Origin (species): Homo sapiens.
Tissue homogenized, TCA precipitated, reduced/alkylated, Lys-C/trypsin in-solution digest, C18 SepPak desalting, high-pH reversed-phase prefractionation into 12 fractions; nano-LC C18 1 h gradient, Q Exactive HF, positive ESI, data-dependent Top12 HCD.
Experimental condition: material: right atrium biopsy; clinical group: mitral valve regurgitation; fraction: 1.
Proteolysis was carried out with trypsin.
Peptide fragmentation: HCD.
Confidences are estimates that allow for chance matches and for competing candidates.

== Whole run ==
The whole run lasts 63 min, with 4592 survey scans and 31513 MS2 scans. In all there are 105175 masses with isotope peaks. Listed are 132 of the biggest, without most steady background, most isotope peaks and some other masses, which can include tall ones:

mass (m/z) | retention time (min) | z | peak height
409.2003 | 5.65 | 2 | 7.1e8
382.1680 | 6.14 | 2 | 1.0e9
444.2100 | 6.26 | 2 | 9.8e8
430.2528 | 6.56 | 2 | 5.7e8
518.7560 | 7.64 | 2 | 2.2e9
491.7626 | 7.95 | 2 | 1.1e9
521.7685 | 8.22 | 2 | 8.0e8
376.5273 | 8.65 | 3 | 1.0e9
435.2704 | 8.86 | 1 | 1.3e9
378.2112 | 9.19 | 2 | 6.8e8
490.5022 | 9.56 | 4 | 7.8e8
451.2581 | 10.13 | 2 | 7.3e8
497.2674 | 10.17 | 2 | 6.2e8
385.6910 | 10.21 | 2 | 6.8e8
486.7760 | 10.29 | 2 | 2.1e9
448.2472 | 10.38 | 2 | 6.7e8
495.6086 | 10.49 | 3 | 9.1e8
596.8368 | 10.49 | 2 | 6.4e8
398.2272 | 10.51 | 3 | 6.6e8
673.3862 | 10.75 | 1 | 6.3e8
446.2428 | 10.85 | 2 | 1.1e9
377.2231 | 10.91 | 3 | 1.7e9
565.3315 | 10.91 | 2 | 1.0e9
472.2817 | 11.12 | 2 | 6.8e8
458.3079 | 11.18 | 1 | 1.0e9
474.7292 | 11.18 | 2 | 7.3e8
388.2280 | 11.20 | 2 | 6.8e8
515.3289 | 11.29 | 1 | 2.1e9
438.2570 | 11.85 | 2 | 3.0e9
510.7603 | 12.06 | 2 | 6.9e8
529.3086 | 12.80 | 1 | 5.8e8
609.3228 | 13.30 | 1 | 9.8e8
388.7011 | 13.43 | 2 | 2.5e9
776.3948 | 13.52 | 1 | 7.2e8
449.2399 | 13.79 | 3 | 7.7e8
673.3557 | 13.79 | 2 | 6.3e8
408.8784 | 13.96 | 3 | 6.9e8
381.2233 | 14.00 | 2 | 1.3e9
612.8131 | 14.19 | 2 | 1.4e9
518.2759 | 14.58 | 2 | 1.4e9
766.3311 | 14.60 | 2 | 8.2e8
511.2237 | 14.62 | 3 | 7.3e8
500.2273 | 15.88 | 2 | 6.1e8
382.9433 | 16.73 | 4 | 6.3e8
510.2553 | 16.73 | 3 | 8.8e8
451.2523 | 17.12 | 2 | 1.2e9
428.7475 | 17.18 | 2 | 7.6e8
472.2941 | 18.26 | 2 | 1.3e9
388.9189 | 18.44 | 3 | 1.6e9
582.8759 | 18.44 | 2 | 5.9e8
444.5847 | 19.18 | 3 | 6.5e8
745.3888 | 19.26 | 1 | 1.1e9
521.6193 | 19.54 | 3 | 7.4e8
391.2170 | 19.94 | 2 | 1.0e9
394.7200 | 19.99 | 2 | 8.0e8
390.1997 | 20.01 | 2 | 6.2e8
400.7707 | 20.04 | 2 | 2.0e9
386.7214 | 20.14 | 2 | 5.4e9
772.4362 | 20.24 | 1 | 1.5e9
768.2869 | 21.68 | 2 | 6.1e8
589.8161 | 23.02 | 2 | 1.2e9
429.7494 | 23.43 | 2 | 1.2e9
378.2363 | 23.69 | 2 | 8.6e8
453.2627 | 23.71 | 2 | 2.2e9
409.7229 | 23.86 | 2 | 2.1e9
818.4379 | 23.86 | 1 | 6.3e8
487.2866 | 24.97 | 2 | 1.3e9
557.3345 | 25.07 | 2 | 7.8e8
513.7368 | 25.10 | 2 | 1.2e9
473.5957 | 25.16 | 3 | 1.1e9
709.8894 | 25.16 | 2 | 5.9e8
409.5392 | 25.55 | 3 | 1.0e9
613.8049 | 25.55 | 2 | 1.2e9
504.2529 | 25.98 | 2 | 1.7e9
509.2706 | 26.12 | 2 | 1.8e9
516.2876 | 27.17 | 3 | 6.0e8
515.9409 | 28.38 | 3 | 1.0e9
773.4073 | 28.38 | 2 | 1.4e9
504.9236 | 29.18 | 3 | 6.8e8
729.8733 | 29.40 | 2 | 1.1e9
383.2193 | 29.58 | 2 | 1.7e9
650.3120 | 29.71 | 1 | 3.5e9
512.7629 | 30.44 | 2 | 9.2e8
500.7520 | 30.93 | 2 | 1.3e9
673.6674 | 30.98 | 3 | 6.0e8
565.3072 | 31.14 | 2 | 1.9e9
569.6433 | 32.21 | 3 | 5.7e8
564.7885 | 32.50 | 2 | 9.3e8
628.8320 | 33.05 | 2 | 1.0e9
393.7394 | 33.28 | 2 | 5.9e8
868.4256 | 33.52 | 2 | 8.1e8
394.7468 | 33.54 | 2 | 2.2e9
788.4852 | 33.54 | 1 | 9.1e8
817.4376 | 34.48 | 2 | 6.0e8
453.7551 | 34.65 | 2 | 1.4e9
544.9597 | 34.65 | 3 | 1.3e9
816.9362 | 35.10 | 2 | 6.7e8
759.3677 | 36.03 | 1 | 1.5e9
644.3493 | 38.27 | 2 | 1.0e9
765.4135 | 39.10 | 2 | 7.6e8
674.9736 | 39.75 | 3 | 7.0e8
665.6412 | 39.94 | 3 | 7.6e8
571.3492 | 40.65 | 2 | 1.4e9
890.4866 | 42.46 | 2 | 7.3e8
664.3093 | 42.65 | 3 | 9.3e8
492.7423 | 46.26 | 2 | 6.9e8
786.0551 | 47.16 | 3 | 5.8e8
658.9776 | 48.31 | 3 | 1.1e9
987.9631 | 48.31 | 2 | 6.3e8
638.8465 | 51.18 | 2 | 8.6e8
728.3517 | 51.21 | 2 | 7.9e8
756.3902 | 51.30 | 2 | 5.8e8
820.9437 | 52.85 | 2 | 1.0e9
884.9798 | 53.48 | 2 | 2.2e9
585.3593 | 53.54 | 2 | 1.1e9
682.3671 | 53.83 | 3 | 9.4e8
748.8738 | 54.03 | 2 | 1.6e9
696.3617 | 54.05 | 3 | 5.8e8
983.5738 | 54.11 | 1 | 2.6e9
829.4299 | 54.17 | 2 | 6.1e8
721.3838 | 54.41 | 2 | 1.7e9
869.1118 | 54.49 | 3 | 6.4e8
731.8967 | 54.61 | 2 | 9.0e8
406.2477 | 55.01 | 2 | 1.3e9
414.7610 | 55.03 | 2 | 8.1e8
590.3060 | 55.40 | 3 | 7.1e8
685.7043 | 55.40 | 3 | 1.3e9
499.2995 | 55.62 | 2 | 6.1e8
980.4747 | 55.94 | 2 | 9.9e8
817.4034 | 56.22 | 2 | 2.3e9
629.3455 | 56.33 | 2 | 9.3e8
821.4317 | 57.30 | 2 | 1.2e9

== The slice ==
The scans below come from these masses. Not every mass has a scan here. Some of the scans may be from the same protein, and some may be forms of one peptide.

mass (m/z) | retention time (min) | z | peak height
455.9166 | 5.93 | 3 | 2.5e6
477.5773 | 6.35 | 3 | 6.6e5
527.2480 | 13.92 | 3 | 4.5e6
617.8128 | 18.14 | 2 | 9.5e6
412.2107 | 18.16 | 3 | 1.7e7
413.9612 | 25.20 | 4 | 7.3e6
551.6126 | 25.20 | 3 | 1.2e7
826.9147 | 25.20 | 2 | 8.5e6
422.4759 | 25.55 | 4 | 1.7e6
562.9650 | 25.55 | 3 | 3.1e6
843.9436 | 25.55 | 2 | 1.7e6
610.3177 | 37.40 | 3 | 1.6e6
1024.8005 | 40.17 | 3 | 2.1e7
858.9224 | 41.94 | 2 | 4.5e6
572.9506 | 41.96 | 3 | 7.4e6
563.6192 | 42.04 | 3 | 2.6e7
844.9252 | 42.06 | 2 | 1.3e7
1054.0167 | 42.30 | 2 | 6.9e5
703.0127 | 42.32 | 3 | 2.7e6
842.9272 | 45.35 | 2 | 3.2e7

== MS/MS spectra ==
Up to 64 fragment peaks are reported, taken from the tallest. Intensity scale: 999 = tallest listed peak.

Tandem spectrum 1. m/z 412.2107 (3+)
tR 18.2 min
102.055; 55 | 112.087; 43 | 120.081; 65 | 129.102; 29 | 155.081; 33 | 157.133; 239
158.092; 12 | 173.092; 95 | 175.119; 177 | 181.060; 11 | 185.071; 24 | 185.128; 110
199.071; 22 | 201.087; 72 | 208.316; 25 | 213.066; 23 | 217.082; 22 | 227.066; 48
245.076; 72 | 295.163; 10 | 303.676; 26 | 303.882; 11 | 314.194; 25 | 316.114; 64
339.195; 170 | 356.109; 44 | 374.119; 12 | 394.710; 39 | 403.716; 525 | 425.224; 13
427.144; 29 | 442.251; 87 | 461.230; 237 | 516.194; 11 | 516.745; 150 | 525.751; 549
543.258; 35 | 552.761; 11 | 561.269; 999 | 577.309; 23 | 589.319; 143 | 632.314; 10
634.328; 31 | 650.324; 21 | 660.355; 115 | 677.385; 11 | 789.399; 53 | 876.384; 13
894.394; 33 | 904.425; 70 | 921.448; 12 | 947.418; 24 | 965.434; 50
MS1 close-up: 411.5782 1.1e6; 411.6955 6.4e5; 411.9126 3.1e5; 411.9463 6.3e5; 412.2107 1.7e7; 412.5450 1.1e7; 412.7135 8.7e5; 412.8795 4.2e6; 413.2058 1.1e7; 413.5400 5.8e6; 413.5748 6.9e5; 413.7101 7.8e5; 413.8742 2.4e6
Marked peaks: 175.119 [y1], 303.676 [y4++], 677.385 [y5], 339.195 [y5++], 403.716 [y6++], 921.448 [y7], 461.230 [y7++], 525.751 [y8++], 561.269 [y9++], 185.128 [b2], 158.092 [y1-NH3], 314.194 [y2-NH3], 442.251 [y3-NH3], 589.319 [y4-NH3], 295.163 [y4-NH3++], 660.355 [y5-NH3], 789.399 [y6-NH3], 394.710 [y6-H2O++], 904.425 [y7-NH3], 516.745 [y8-H2O++], 552.761 [y9-NH3++], 157.133 [a2], 173.092 [internal-AE-CO], 201.087 [internal-AE], 217.082 [internal-ED-CO], 227.066 [internal-ED-H2O], 245.076 [internal-ED], 316.114 [internal-AED], 356.109 [internal-EDE-H2O], 374.119 [internal-EDE], 102.055 [imm. E], 112.087 [imm. R-NH3], 120.081 [imm. F]
Rank 1: LAEDEAFQRR
Reliability: very strong
Alternative assignments: -
Protein: Plectin (PLEC, Q15149)

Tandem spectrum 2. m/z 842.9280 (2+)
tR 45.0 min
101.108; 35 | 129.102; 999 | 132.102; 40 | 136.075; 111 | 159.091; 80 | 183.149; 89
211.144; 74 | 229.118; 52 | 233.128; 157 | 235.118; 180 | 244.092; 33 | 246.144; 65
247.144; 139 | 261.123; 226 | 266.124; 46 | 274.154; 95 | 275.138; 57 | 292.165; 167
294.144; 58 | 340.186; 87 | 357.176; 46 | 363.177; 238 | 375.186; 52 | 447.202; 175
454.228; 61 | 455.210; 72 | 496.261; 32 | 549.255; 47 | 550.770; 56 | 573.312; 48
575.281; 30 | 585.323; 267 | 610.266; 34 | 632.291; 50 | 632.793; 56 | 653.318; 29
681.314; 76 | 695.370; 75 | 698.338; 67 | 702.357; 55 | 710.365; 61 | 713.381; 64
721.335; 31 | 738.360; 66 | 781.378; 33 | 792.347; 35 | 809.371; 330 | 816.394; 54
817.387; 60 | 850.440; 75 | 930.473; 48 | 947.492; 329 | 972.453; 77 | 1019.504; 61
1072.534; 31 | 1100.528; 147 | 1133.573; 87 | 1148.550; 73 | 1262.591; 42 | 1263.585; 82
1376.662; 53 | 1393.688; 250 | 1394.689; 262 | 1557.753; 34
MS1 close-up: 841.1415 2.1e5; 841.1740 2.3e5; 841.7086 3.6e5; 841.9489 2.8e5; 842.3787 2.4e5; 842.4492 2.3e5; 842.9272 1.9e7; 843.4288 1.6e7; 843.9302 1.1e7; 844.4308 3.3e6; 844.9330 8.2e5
Marked peaks: 132.102 [y1], 246.144 [y2], 375.186 [y3], 585.323 [y5], 713.381 [y6], 850.440 [y7], 947.492 [y8], 1133.573 [y9], 1393.688 [y11], 292.165 [b2], 738.360 [b5], 1100.528 [b8], 550.770 [b8++], 229.118 [y2-NH3], 357.176 [y3-H2O], 695.370 [y6-H2O], 930.473 [y8-NH3], 1376.662 [y11-NH3], 274.154 [b2-H2O], 275.138 [b2-NH3], 721.335 [b5-NH3], 101.108 [a1], 710.365 [a5], 1072.534 [a8], 340.186 [internal-PIE], 363.177 [internal-PHQ], 447.202 [internal-PYW], 454.228 [internal-PIEN], 549.255 [internal-WPHQ], 573.312 [internal-PHQPI], 610.266 [internal-YPYW], 681.314 [internal-PYWPH], 702.357 [internal-PHQPIE], 809.371 [internal-PYWPHQ], 136.075 [imm. Y], 159.091 [imm. W], 1394.689 [y11 iso1]
Rank 1: KYPYWPHQPIENL
Reliability: very strong
Alternative assignments: -
Protein: ATP synthase peripheral stalk subunit d, mitochondrial (ATP5PD, O75947)

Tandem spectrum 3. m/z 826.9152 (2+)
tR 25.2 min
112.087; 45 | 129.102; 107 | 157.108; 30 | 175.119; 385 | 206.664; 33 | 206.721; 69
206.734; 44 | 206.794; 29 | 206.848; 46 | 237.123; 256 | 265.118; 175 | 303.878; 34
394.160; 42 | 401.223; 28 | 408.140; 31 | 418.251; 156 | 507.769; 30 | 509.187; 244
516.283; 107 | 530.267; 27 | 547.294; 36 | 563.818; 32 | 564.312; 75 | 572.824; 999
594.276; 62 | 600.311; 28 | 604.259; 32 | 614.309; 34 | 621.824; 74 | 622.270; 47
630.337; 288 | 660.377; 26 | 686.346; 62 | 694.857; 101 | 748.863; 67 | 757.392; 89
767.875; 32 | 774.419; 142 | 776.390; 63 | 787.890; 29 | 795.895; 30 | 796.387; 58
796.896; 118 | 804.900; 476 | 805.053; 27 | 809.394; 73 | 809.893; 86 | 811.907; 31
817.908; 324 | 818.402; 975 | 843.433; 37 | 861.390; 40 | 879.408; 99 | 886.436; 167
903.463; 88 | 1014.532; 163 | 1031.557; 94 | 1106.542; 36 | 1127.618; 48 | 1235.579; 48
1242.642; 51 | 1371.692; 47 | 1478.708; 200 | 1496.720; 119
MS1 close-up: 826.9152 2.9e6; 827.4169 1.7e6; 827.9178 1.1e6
Marked peaks: 175.119 [y1], 418.251 [y3], 547.294 [y4], 660.377 [y5], 774.419 [y6], 903.463 [y7], 1031.557 [y8], 516.283 [y8++], 572.824 [y9++], 630.337 [y10++], 694.857 [y11++], 776.390 [y12++], 265.118 [b2], 394.160 [b3], 509.187 [b4], 622.270 [b5], 879.408 [b7], 1106.542 [b9], 1235.579 [b10], 1478.708 [b12], 157.108 [y1-H2O], 401.223 [y3-NH3], 530.267 [y4-NH3], 757.392 [y6-NH3], 886.436 [y7-NH3], 1014.532 [y8-NH3], 507.769 [y8-NH3++], 1127.618 [y9-NH3], 563.818 [y9-H2O++], 564.312 [y9-NH3++], 1242.642 [y10-NH3], 621.824 [y10-NH3++], 1371.692 [y11-NH3], 686.346 [y11-NH3++], 767.875 [y12-NH3++], 604.259 [b5-H2O], 861.390 [b7-H2O], 237.123 [a2], 594.276 [a5], 817.908 [precursor-H2O++], 818.402 [precursor-NH3++], 408.140 [internal-YED], 112.087 [imm. R-NH3]
Rank 1: TYEDIKENLESRR
Reliability: very strong
Alternative assignments: -
Protein: 3-mercaptopyruvate sulfurtransferase (MPST, P25325)

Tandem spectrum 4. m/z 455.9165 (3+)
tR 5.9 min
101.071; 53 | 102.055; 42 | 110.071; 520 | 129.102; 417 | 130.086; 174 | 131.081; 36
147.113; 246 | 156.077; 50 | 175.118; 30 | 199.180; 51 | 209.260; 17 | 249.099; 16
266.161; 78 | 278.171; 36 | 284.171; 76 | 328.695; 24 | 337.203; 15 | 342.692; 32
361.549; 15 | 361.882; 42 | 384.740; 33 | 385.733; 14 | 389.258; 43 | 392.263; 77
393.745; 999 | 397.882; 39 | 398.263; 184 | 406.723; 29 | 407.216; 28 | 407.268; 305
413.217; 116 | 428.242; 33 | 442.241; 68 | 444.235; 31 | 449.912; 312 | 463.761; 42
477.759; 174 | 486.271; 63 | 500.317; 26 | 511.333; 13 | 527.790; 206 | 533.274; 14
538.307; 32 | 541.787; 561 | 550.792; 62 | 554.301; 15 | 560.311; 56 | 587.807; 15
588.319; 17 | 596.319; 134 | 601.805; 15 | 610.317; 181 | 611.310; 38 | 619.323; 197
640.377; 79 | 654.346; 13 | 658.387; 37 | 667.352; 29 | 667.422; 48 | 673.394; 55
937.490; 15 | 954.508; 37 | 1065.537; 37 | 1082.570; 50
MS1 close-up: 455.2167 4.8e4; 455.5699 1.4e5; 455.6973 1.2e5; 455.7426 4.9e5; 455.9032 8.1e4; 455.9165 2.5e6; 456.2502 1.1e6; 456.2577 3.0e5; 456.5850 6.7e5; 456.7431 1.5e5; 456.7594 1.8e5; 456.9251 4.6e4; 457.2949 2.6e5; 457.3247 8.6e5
Marked peaks: 147.113 [y1], 284.171 [y2], 554.301 [y5], 278.171 [b4++], 342.692 [b5++], 406.723 [b6++], 442.241 [b7++], 954.508 [b8], 477.759 [b8++], 1082.570 [b9], 541.787 [b9++], 610.317 [b10++], 129.102 [y1-H2O], 130.086 [y1-NH3], 266.161 [y2-H2O], 596.319 [y10-H2O++], 538.307 [b4-NH3], 667.352 [b5-NH3], 937.490 [b8-NH3], 1065.537 [b9-NH3], 533.274 [b9-NH3++], 601.805 [b10-NH3++], 449.912 [precursor-H2O+++], 101.071 [imm. Q], 102.055 [imm. E], 110.071 [imm. H]
Rank 1: RRLEEQAAQHK
Reliability: very strong
Alternative assignments: -
Protein: Plectin (PLEC, Q15149)

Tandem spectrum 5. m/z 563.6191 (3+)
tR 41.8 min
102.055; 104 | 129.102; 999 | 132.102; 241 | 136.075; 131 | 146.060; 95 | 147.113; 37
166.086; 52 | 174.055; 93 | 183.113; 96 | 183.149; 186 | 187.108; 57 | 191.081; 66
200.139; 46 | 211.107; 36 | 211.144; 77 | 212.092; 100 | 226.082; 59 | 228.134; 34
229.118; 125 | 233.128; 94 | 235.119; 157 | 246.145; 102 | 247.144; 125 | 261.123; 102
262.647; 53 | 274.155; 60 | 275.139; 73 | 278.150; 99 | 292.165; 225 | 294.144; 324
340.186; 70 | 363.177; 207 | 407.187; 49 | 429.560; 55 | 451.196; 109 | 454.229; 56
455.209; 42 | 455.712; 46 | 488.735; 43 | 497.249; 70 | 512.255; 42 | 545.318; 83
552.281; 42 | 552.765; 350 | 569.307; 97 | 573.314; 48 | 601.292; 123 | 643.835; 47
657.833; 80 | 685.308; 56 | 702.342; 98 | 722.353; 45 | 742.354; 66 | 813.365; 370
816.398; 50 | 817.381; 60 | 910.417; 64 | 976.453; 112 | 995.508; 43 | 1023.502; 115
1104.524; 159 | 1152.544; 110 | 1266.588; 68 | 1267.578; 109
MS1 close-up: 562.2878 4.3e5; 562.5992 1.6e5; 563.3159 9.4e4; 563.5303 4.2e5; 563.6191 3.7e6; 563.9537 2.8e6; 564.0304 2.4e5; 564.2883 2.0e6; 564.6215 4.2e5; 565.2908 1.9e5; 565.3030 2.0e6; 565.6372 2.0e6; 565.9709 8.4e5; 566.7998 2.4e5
Against scan 2, the neutral mass is about 3.99 Da heavier. The peaks in common include scan 2's b2, y1 and y2. Shifted by that mass, divided by the ion's charge: scan 2's b5 to 742.354, b8 to 1104.524, b8++ to 552.765.
Marked peaks: 132.102 [y1], 246.145 [y2], 292.165 [b2], 552.281 [b4], 742.354 [b5], 488.735 [b7++], 1104.524 [b8], 552.765 [b8++], 601.292 [b9++], 657.833 [b10++], 722.353 [b11++], 228.134 [y2-H2O], 229.118 [y2-NH3], 274.155 [b2-H2O], 275.139 [b2-NH3], 340.186 [internal-PIE], 363.177 [internal-PHQ], 451.196 [internal-PYW[+3.9949]], 454.229 [internal-PIEN], 573.314 [internal-PHQPI], 685.308 [internal-PYW[+3.9949]PH], 813.365 [internal-PYW[+3.9949]PHQ], 102.055 [imm. E], 136.075 [imm. Y]
Rank 1: KYPYW[+3.9949]PHQPIENL
Reliability: strong
Alternative assignments: -
Protein: ATP synthase peripheral stalk subunit d, mitochondrial (ATP5PD, O75947)

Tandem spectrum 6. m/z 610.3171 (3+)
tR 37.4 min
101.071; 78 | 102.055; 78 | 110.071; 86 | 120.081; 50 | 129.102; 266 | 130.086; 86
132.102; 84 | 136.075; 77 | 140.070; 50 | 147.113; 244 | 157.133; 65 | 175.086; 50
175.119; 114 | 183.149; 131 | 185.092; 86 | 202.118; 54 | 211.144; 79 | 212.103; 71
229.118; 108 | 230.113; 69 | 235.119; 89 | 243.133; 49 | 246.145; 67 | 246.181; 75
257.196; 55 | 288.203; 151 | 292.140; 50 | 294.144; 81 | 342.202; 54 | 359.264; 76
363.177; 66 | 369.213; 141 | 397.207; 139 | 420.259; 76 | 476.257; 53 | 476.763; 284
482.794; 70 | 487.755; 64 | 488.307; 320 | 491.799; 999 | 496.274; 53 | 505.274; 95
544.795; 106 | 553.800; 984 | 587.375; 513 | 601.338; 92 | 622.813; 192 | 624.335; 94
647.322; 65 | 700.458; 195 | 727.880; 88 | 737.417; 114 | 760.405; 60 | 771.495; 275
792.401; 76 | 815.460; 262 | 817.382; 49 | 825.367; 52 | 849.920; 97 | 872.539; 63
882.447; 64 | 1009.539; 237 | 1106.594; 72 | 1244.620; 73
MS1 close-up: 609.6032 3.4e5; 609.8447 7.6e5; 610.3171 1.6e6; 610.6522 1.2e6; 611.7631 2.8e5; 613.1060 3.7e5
Relative to scan 2, the neutral mass is about 144.09 Da heavier. Recurring here: that scan's y1 and y2. Moved by the same mass, divided by the ion's charge: that scan's b5 to 882.447 (b6 here), b8 to 1244.620 (b9 here), b8++ to 622.813 (b9++ here).
Marked peaks: 132.102 [y1], 246.145 [y2], 257.196 [b2], 129.102 [b2++], 420.259 [b3], 882.447 [b6], 1244.620 [b9], 622.813 [b9++], 727.880 [b11++], 792.401 [b12++], 229.118 [y2-NH3], 202.118 [b3-NH3++], 101.071 [imm. Q], 102.055 [imm. E], 110.071 [imm. H], 136.075 [imm. Y]
Rank 1: KKYPYW[+15.9949]PHQPIENL
Reliability: moderate
Alternative assignments: KKYP[+15.9949]YWPHQPIENL (very weak)
The site of the modification is ambiguous.
Protein: ATP synthase peripheral stalk subunit d, mitochondrial (ATP5PD, O75947), if the peptide is right

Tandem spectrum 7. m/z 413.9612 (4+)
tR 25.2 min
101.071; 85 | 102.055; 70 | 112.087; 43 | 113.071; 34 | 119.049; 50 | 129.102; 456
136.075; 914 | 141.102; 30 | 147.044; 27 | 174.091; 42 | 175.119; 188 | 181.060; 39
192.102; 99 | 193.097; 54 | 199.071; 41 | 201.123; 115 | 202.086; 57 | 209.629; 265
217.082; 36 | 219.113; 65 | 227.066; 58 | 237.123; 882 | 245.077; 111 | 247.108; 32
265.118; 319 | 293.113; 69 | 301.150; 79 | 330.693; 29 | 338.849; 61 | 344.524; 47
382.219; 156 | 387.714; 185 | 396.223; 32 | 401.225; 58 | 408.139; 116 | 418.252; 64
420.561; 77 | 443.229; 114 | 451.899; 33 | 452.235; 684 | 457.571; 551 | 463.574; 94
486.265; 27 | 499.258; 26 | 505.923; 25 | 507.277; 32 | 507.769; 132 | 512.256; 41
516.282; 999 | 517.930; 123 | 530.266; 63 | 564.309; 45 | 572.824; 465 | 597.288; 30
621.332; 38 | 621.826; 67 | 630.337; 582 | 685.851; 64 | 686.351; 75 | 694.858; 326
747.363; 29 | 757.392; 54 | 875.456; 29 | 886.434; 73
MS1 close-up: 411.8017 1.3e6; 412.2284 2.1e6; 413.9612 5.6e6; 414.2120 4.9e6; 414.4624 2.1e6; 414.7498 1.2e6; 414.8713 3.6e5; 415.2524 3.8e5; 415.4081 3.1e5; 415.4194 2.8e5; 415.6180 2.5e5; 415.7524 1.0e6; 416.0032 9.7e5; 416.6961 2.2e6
The same neutral mass as scan 3, in a different charge state and at about the same time. The peaks in common include scan 3's b2, y1, y3, y8++, y9++, y10++ and y11++.
Marked peaks: 175.119 [y1], 418.252 [y3], 209.629 [y3++], 330.693 [y5++], 387.714 [y6++], 452.235 [y7++], 516.282 [y8++], 344.524 [y8+++], 572.824 [y9++], 382.219 [y9+++], 630.337 [y10++], 420.561 [y10+++], 694.858 [y11++], 463.574 [y11+++], 517.930 [y12+++], 265.118 [b2], 401.225 [y3-NH3], 530.266 [y4-NH3], 757.392 [y6-NH3], 886.434 [y7-NH3], 443.229 [y7-H2O++], 507.277 [y8-H2O++], 507.769 [y8-NH3++], 564.309 [y9-NH3++], 621.332 [y10-H2O++], 621.826 [y10-NH3++], 685.851 [y11-H2O++], 686.351 [y11-NH3++], 247.108 [b2-H2O], 237.123 [a2], 199.071 [internal-ES-H2O], 217.082 [internal-ES], 227.066 [internal-ED-H2O], 245.077 [internal-ED], 293.113 [internal-YE], 408.139 [internal-YED], 486.265 [internal-LESR], 102.055 [imm. E], 112.087 [imm. R-NH3], 136.075 [imm. Y]
Rank 1: TYEDIKENLESRR
Reliability: very strong
Alternative assignments: -
Protein: 3-mercaptopyruvate sulfurtransferase (MPST, P25325)

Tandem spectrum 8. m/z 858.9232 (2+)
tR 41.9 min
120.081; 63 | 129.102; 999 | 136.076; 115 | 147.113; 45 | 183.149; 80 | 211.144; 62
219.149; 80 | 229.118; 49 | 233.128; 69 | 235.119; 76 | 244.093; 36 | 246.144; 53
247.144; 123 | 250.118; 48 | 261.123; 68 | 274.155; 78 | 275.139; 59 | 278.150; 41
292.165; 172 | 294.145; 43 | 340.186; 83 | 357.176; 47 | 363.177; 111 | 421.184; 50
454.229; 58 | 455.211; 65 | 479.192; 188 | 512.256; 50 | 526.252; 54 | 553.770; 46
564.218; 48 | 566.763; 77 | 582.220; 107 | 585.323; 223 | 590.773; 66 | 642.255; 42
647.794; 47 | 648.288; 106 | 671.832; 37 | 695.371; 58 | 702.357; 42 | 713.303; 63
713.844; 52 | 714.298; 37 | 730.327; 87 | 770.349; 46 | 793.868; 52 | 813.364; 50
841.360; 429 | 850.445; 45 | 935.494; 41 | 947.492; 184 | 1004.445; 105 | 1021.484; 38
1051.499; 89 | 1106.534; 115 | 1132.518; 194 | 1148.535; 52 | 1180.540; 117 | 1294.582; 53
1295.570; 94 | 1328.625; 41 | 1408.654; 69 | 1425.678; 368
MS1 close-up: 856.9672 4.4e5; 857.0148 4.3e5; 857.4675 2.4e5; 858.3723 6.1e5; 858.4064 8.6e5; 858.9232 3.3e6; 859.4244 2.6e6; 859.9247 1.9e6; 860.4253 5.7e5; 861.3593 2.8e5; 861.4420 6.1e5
Compared with scan 2, the neutral mass is about 31.99 Da heavier. Recurring here: scan 2's b2, y2, y5, y7 and y8. Moved by the same mass, divided by the ion's charge: that scan's b5 to 770.349, b8 to 1132.518, b8++ to 566.763, y11 to 1425.678.
Marked peaks: 246.144 [y2], 585.323 [y5], 850.445 [y7], 947.492 [y8], 1328.625 [y10], 1425.678 [y11], 292.165 [b2], 770.349 [b5], 1132.518 [b8], 566.763 [b8++], 671.832 [b10++], 229.118 [y2-NH3], 357.176 [y3-H2O], 695.371 [y6-H2O], 1148.535 [y9-NH3], 1408.654 [y11-NH3], 274.155 [b2-H2O], 275.139 [b2-NH3], 340.186 [internal-PIE], 363.177 [internal-PHQ], 454.229 [internal-PIEN], 479.192 [internal-PYW[+31.9898]], 642.255 [internal-YPYW[+31.9898]], 702.357 [internal-PHQPIE], 713.303 [internal-PYW[+31.9898]PH], 841.360 [internal-PYW[+31.9898]PHQ], 136.076 [imm. Y]
Rank 1: KYPYW[+31.9898]PHQPIENL
Reliability: strong
Alternative assignments: -
Protein: ATP synthase peripheral stalk subunit d, mitochondrial (ATP5PD, O75947)

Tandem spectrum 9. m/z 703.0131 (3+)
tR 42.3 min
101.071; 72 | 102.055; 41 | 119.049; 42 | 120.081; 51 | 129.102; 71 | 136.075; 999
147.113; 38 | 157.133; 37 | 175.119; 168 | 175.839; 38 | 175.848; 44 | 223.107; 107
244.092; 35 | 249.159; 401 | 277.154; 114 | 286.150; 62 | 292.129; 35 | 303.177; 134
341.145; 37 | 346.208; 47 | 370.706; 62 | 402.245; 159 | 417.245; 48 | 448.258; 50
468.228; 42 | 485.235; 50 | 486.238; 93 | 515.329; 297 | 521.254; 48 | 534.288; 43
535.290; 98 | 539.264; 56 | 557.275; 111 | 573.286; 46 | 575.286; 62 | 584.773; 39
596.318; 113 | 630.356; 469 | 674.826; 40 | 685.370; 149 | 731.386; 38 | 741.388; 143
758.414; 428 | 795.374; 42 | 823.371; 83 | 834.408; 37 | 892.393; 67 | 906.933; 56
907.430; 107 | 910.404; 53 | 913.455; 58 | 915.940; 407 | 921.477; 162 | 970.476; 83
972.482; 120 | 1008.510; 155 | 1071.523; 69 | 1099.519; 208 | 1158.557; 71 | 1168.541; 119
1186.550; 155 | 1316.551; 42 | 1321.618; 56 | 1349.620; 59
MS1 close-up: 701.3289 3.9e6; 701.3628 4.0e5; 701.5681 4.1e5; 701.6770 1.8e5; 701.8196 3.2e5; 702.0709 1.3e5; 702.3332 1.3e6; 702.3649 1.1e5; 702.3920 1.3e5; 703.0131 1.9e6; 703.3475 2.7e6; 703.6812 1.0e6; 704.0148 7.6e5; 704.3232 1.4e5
Marked peaks: 175.119 [y1], 303.177 [y2], 402.245 [y3], 515.329 [y4], 630.356 [y5], 758.414 [y6], 921.477 [y7], 1008.510 [y8], 674.826 [y12++], 834.408 [y14++], 915.940 [y15++], 972.482 [y16++], 277.154 [b2], 596.318 [b4], 913.455 [b7], 970.476 [b8], 1099.519 [b9], 1186.550 [b10], 1349.620 [b11], 286.150 [y2-NH3], 741.388 [y6-NH3], 370.706 [y6-H2O++], 906.933 [y15-H2O++], 907.430 [y15-NH3++], 1168.541 [b10-H2O], 584.773 [b10-H2O++], 249.159 [a2], 1071.523 [a9], 1158.557 [a10], 1321.618 [a11], 244.092 [internal-QD], 292.129 [internal-YQ], 341.145 [internal-PGGE], 101.071 [imm. Q], 102.055 [imm. E], 136.075 [imm. Y]
Rank 1: YLYRYPGGESYQDLVQR
Reliability: very strong
Alternative assignments: -
Protein: 6-phosphofructo-2-kinase/fructose-2,6-bisphosphatase 2 (PFKFB2, O60825)

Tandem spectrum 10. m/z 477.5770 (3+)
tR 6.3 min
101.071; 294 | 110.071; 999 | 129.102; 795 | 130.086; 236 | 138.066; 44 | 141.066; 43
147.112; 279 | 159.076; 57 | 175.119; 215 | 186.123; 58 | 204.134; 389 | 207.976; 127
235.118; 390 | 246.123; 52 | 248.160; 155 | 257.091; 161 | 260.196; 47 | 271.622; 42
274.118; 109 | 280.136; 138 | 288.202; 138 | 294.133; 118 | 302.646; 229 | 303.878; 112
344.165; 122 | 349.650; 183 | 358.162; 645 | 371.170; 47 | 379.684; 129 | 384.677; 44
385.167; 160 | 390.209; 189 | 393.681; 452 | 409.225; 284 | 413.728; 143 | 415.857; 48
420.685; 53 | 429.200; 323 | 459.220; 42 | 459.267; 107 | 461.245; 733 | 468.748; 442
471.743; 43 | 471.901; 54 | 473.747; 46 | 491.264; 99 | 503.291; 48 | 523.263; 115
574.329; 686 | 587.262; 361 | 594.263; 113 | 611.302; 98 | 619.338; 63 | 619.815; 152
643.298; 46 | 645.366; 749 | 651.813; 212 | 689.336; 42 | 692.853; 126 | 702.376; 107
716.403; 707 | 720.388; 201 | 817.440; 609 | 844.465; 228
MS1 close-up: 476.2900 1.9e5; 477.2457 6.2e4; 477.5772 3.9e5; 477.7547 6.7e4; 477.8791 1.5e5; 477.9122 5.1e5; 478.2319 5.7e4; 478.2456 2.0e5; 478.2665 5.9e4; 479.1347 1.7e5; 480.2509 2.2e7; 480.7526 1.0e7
Marked peaks: 175.119 [y1], 390.209 [y3], 461.245 [y4], 574.329 [y5], 645.366 [y6], 716.403 [y7], 844.465 [y8], 491.264 [y9++], 651.813 [y12++], 587.262 [b5], 294.133 [b5++], 358.162 [b6++], 393.681 [b7++], 429.200 [b8++], 413.728 [y8-H2O++], 619.815 [y12-CH4SO++], 643.298 [y12-NH3++], 523.263 [b5-CH4SO], 349.650 [b6-NH3++], 384.677 [b7-H2O++], 385.167 [b7-NH3++], 420.685 [b8-NH3++], 471.901 [precursor-NH3+++], 141.066 [internal-AS-H2O], 159.076 [internal-AS], 101.071 [imm. Q], 110.071 [imm. H]
Rank 1: KSM[+15.9949]SHQAAIASQR
Reliability: very strong
Alternative assignments: -
Protein: Vacuolar protein sorting-associated protein 26B (VPS26B, Q4G0F5)

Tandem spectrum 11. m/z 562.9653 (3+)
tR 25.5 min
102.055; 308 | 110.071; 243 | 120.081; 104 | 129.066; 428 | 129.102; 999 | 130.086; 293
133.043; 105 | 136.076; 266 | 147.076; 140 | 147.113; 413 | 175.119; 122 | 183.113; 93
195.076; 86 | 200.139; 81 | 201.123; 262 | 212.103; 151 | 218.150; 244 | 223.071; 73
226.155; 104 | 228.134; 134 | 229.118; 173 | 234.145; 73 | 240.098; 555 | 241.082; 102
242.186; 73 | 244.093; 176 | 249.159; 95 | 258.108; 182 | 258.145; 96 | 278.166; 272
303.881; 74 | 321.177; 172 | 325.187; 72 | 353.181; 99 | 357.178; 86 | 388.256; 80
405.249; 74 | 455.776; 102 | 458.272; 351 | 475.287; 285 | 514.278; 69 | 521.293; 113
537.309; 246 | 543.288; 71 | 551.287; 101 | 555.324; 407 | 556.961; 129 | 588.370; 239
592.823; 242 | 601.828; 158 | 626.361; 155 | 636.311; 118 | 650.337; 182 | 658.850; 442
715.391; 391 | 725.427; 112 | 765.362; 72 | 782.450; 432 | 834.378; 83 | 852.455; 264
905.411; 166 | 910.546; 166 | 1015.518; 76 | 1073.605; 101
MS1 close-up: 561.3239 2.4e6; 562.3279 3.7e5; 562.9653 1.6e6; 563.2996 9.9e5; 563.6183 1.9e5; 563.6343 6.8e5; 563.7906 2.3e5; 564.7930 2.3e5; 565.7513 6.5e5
Marked peaks: 147.113 [y1], 218.150 [y2], 388.256 [y4], 475.287 [y5], 588.370 [y6], 725.427 [y7], 782.450 [y8], 910.546 [y9], 455.776 [y9++], 1073.605 [y10], 537.309 [y10++], 601.828 [y11++], 658.850 [y12++], 715.391 [y13++], 258.108 [b2], 129.102 [y1-H2O], 130.086 [y1-NH3], 200.139 [y2-H2O], 201.123 [y2-NH3], 592.823 [y11-H2O++], 650.337 [y12-NH3++], 240.098 [b2-H2O], 241.082 [b2-NH3], 353.181 [b3-H2O], 102.055 [a1], 556.961 [precursor-H2O+++], 228.134 [internal-LN], 244.093 [internal-NE], 258.145 [internal-LSG], 357.178 [internal-LNE], 110.071 [imm. H], 136.076 [imm. Y]
Rank 1: EQLNEYKGHLSGLAK
Reliability: very strong
Alternative assignments: -
Protein: Plectin (PLEC, Q15149)

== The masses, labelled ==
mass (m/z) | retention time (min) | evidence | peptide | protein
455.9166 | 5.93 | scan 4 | RRLEEQAAQHK | PLEC
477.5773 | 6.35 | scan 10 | KSM[+15.9949]SHQAAIASQR | VPS26B
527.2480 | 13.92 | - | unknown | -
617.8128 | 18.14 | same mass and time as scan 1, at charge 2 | LAEDEAFQRR | PLEC
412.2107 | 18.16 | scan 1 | LAEDEAFQRR | PLEC
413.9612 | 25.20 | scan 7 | TYEDIKENLESRR | MPST
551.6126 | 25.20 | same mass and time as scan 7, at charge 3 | TYEDIKENLESRR | MPST
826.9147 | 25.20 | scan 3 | TYEDIKENLESRR | MPST
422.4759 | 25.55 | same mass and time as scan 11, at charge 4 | EQLNEYKGHLSGLAK | PLEC
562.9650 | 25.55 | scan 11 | EQLNEYKGHLSGLAK | PLEC
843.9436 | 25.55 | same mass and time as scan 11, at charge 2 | EQLNEYKGHLSGLAK | PLEC
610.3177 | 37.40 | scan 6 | KKYPYW[+15.9949]PHQPIENL (uncertain) | ATP5PD, if the peptide is right
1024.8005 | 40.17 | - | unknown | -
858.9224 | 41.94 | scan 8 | KYPYW[+31.9898]PHQPIENL | ATP5PD
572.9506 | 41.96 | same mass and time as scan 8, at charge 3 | KYPYW[+31.9898]PHQPIENL | ATP5PD
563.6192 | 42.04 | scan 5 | KYPYW[+3.9949]PHQPIENL | ATP5PD
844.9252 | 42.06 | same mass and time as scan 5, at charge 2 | KYPYW[+3.9949]PHQPIENL | ATP5PD
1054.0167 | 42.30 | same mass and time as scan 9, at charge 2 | YLYRYPGGESYQDLVQR | PFKFB2
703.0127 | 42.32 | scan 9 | YLYRYPGGESYQDLVQR | PFKFB2
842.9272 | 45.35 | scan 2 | KYPYWPHQPIENL | ATP5PD

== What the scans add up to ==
- Scans 1, 4 and 11: 3 peptides of Plectin (PLEC, Q15149). These scans cover residues 909-923 and 2006-2025 of its 4684 residues.